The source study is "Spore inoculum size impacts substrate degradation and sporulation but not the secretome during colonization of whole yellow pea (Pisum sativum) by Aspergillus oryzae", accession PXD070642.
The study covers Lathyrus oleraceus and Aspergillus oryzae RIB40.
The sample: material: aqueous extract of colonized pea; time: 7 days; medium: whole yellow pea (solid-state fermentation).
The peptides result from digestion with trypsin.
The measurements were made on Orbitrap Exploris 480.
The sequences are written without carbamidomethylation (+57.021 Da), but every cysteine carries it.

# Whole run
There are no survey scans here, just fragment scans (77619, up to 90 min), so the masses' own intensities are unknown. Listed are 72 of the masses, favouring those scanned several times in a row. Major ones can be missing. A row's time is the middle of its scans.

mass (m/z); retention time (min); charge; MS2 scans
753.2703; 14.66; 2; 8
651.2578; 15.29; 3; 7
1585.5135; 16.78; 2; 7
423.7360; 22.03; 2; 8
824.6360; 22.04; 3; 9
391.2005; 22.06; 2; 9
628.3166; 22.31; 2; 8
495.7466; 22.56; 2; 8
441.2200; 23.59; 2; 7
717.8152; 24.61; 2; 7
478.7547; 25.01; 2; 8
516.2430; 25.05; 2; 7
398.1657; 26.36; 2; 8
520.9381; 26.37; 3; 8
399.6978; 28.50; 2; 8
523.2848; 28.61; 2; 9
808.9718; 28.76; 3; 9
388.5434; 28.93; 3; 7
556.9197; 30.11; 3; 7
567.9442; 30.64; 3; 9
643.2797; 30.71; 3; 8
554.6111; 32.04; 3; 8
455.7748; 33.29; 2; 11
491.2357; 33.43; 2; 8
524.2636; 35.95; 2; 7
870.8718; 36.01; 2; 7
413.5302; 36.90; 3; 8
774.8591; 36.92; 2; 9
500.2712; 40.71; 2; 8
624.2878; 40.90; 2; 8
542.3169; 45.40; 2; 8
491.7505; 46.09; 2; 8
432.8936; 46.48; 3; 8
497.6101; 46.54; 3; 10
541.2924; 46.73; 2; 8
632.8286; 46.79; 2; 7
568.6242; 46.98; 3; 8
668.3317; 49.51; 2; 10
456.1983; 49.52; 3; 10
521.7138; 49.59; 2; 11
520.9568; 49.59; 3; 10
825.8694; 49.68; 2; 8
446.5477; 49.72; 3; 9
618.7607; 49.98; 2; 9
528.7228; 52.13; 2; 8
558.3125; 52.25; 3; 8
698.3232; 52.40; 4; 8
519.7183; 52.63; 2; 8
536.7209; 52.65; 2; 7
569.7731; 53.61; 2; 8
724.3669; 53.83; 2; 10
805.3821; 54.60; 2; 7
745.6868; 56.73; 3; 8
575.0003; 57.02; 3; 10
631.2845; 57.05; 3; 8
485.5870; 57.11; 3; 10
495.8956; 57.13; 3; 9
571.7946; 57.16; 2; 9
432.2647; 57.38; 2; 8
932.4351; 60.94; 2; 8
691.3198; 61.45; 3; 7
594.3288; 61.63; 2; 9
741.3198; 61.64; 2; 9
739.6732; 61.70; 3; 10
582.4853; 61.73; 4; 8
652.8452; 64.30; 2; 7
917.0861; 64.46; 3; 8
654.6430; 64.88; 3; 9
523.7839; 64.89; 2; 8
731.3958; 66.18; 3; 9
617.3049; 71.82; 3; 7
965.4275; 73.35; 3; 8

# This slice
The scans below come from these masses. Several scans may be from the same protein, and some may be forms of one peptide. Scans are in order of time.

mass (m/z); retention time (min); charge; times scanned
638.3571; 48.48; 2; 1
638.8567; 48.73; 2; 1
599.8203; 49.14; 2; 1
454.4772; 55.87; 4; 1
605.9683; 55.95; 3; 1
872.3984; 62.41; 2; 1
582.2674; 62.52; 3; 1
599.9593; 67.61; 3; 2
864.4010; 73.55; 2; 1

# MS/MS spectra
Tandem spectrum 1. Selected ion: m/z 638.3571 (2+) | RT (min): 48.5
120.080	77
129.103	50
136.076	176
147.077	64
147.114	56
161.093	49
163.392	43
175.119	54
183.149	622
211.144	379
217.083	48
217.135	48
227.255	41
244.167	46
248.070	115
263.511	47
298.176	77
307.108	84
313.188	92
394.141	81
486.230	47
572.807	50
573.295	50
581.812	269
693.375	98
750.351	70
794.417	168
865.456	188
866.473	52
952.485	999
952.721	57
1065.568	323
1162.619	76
Matches: {"LPISATYNQLR": 0.99}
Protein: DNA, SC005 (AO090005000457, Q2USE5)
Peak labels:
mz,ion
136.076,immonium Y
175.119,y1
183.149,a2
211.144,b2
298.176,int PIS
572.807,y10-H2O^2
573.295,y10-NH3^2
581.812,y10^2
693.375,y5
794.417,y6
865.456,y7
952.485,y8
1065.568,y9
1162.619,y10

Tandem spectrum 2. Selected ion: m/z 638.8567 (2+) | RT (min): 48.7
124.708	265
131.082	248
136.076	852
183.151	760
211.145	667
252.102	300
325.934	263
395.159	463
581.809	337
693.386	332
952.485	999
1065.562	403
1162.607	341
Matches: {"LPISATYNQLR selected as M+1": 0.85}
Protein: DNA, SC005 (AO090005000457, Q2USE5)
Peak labels:
mz,ion
136.076,immonium Y
183.151,a2
211.145,b2
581.809,y10^2
952.485,y8
1065.562,y9
1162.607,y10

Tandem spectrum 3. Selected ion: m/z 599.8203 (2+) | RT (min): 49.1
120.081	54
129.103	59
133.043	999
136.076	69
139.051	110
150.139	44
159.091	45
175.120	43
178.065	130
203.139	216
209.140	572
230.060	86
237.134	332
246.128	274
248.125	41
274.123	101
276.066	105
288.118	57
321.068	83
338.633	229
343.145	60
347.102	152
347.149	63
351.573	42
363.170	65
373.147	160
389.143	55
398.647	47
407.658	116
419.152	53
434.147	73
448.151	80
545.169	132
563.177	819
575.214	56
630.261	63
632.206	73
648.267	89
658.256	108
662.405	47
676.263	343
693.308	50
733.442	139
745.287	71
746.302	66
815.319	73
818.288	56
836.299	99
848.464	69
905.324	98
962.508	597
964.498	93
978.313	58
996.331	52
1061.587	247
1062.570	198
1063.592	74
Matches: {"HVNDALFNLR": 0.99}
Protein: DNA, SC005 (AO090005000457, Q2USE5)
Peak labels:
mz,ion
120.081,immonium F
175.120,y1
209.140,a2
237.134,b2
662.405,y5
733.442,y6
848.464,y7
962.508,y8
1061.587,y9

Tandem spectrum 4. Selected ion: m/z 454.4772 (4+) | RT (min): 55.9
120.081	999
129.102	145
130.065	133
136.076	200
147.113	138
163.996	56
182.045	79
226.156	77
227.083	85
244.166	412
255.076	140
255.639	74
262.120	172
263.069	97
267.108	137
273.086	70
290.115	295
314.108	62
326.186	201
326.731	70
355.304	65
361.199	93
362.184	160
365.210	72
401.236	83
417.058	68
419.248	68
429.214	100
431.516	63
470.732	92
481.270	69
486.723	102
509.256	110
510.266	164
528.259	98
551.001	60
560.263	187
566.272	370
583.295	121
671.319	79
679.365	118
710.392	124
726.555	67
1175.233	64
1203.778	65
Matches: {"QLHFGIFDM[+15.9949]TVHEPK": 0.99}
Protein: DNA, SC005 (AO090005000457, Q2USE5)
Peak labels:
mz,ion
120.081,immonium F
129.102,y1-H2O
147.113,y1
226.156,y2-H2O
244.166,y2
255.639,y4^2
263.069,int DM[+15.9949]
267.108,int HE
361.199,b3-H2O
362.184,b3-NH3
429.214,y7^2
470.732,b8-H2O^2
486.723,y8^2
509.256,b4-NH3
510.266,y4
528.259,y9-CH4SO^2
560.263,y9^2
566.272,b5-NH3
583.295,b5
679.365,b6-NH3
710.392,y6

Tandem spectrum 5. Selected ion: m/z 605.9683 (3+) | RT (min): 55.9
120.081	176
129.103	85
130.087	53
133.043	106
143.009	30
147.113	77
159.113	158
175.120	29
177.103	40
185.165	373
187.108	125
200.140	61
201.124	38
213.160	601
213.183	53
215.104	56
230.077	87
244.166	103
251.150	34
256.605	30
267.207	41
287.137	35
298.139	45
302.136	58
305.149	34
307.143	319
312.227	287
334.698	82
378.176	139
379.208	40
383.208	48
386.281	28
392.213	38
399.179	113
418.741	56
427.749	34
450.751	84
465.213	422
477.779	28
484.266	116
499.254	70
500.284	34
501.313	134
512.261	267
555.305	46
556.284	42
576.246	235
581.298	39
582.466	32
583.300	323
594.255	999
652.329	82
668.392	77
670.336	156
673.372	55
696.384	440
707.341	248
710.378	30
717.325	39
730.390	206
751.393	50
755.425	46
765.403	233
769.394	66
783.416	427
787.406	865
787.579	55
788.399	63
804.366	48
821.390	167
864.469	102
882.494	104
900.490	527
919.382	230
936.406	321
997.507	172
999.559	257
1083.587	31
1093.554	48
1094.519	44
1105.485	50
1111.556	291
Matches: {"QLHFGIFDM[+15.9949]TVHEPK selected as M+1": 0.30}
Protein: DNA, SC005 (AO090005000457, Q2USE5), if the peptide is right
Peak labels:
mz,ion
120.081,immonium F
129.103,y1-H2O
130.087,y1-NH3
147.113,y1
187.108,y3^2
244.166,y2
379.208,b3
555.305,a5
583.300,b5
668.392,a6
696.384,b6
710.378,y6

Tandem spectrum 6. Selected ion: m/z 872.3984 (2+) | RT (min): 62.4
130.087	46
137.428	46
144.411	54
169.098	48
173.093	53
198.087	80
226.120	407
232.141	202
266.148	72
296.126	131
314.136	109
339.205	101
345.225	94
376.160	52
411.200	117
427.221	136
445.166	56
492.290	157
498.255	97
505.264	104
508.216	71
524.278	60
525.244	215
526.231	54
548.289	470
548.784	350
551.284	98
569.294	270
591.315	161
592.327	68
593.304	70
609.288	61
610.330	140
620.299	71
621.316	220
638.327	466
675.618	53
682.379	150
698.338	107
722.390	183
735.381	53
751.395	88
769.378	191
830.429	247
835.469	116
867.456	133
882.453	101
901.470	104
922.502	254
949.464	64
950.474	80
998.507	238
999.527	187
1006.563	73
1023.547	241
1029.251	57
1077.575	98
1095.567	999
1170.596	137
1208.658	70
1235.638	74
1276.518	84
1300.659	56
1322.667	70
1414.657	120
Matches: {"GGSQDEM[+15.9949]TSLTEFLGR": 0.99}
Protein: DNA, SC005 (AO090005000457, Q2USE5)
Peak labels:
mz,ion
232.141,y2
345.225,y3
445.166,b5
492.290,y4
722.390,y6
835.469,y7
922.502,y8
1023.547,y9
1170.596,y10
1414.657,y12
Likely co-fragmented peptide: AEPSELAAIPQGQNLPPAPIDGSVDK (3+), giving y5 505.264, b7 698.338, b8 769.378, y8 830.429, b9 882.453, y9 901.470, y11 1095.567, y12 1208.658

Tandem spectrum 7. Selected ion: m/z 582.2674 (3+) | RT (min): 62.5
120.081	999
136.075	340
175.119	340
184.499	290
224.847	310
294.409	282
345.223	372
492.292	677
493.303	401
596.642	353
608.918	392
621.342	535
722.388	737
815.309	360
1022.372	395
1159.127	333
Matches: {"GGSQDEM[+15.9949]TSLTEFLGR selected as M+1": 0.90}
Protein: DNA, SC005 (AO090005000457, Q2USE5)
Peak labels:
mz,ion
120.081,immonium F
175.119,y1
345.223,y3
492.292,y4
621.342,y5
722.388,y6

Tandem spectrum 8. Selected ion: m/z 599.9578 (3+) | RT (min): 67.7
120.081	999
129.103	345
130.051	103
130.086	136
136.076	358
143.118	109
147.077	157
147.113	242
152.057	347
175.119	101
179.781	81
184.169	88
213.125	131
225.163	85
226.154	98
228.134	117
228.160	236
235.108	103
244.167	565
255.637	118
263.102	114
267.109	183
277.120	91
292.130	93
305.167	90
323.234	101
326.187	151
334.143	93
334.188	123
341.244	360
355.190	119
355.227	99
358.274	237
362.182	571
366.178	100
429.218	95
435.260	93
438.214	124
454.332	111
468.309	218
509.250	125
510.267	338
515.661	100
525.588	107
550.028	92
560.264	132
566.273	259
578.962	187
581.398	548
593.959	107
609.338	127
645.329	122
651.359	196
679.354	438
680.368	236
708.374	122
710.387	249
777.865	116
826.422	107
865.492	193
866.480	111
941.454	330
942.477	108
Against scan 4, the neutral mass is about 17.03 Da lighter. The peaks in common include scan 4's y1, y2, y4, y4^2, y6, y7^2 and y9^2. Shifted by that mass: scan 4's b5 to 566.273.
Matches: {"[-17.0265]-QLHFGIFDM[+15.9949]TVHEPK": 0.99}
Protein: DNA, SC005 (AO090005000457, Q2USE5)
Peak labels:
mz,ion
120.081,immonium F
129.103,y1-H2O
130.086,y1-NH3
147.113,y1
226.154,y2-H2O
235.108,int FD-CO
244.167,y2
255.637,y4^2
263.102,int FD
267.109,int HE
305.167,y5^2
334.188,a3
362.182,b3
366.178,int VHE
429.218,y7^2
509.250,b4
510.267,y4
560.264,y9^2
566.273,b5
593.959,parent-H2O^3
609.338,y5
651.359,a6
679.354,b6
710.387,y6
777.865,b13^2
826.422,b7
941.454,b8

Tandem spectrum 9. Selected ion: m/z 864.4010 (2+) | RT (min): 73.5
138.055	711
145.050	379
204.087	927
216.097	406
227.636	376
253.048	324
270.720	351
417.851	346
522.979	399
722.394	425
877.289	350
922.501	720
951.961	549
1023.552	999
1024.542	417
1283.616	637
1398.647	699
Relative to scan 6, this peptide measures about 15.99 Da lighter. Shared peaks include scan 6's y6, y8 and y9. Shifted by that mass: that scan's y12 to 1398.647.
Matches: {"GGSQDEMTSLTEFLGR": 0.90}
Protein: DNA, SC005 (AO090005000457, Q2USE5)
Peak labels:
mz,ion
722.394,y6
922.501,y8
1023.552,y9
1283.616,y11
1398.647,y12

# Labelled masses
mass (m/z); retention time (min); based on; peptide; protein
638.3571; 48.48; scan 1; LPISATYNQLR; DNA, SC005 (Q2USE5)
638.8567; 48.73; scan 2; LPISATYNQLR selected as M+1; DNA, SC005 (Q2USE5)
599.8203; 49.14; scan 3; HVNDALFNLR; DNA, SC005 (Q2USE5)
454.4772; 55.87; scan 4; QLHFGIFDM[+15.9949]TVHEPK; DNA, SC005 (Q2USE5)
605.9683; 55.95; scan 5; QLHFGIFDM[+15.9949]TVHEPK selected as M+1 (only a guess); DNA, SC005 (Q2USE5), if the peptide is right
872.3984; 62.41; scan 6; GGSQDEM[+15.9949]TSLTEFLGR; DNA, SC005 (Q2USE5)
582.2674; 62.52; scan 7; GGSQDEM[+15.9949]TSLTEFLGR selected as M+1; DNA, SC005 (Q2USE5)
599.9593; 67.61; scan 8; [-17.0265]-QLHFGIFDM[+15.9949]TVHEPK; DNA, SC005 (Q2USE5)
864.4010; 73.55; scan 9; GGSQDEMTSLTEFLGR; DNA, SC005 (Q2USE5)

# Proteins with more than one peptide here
- Scans 1, 2, 3, 4, 6, 7, 8 and 9: 4 peptides of DNA, SC005 (AO090005000457, Q2USE5). These scans cover residues 570-594, 602-612 and 687-702 of its 716 residues. Scan 5 may belong here too.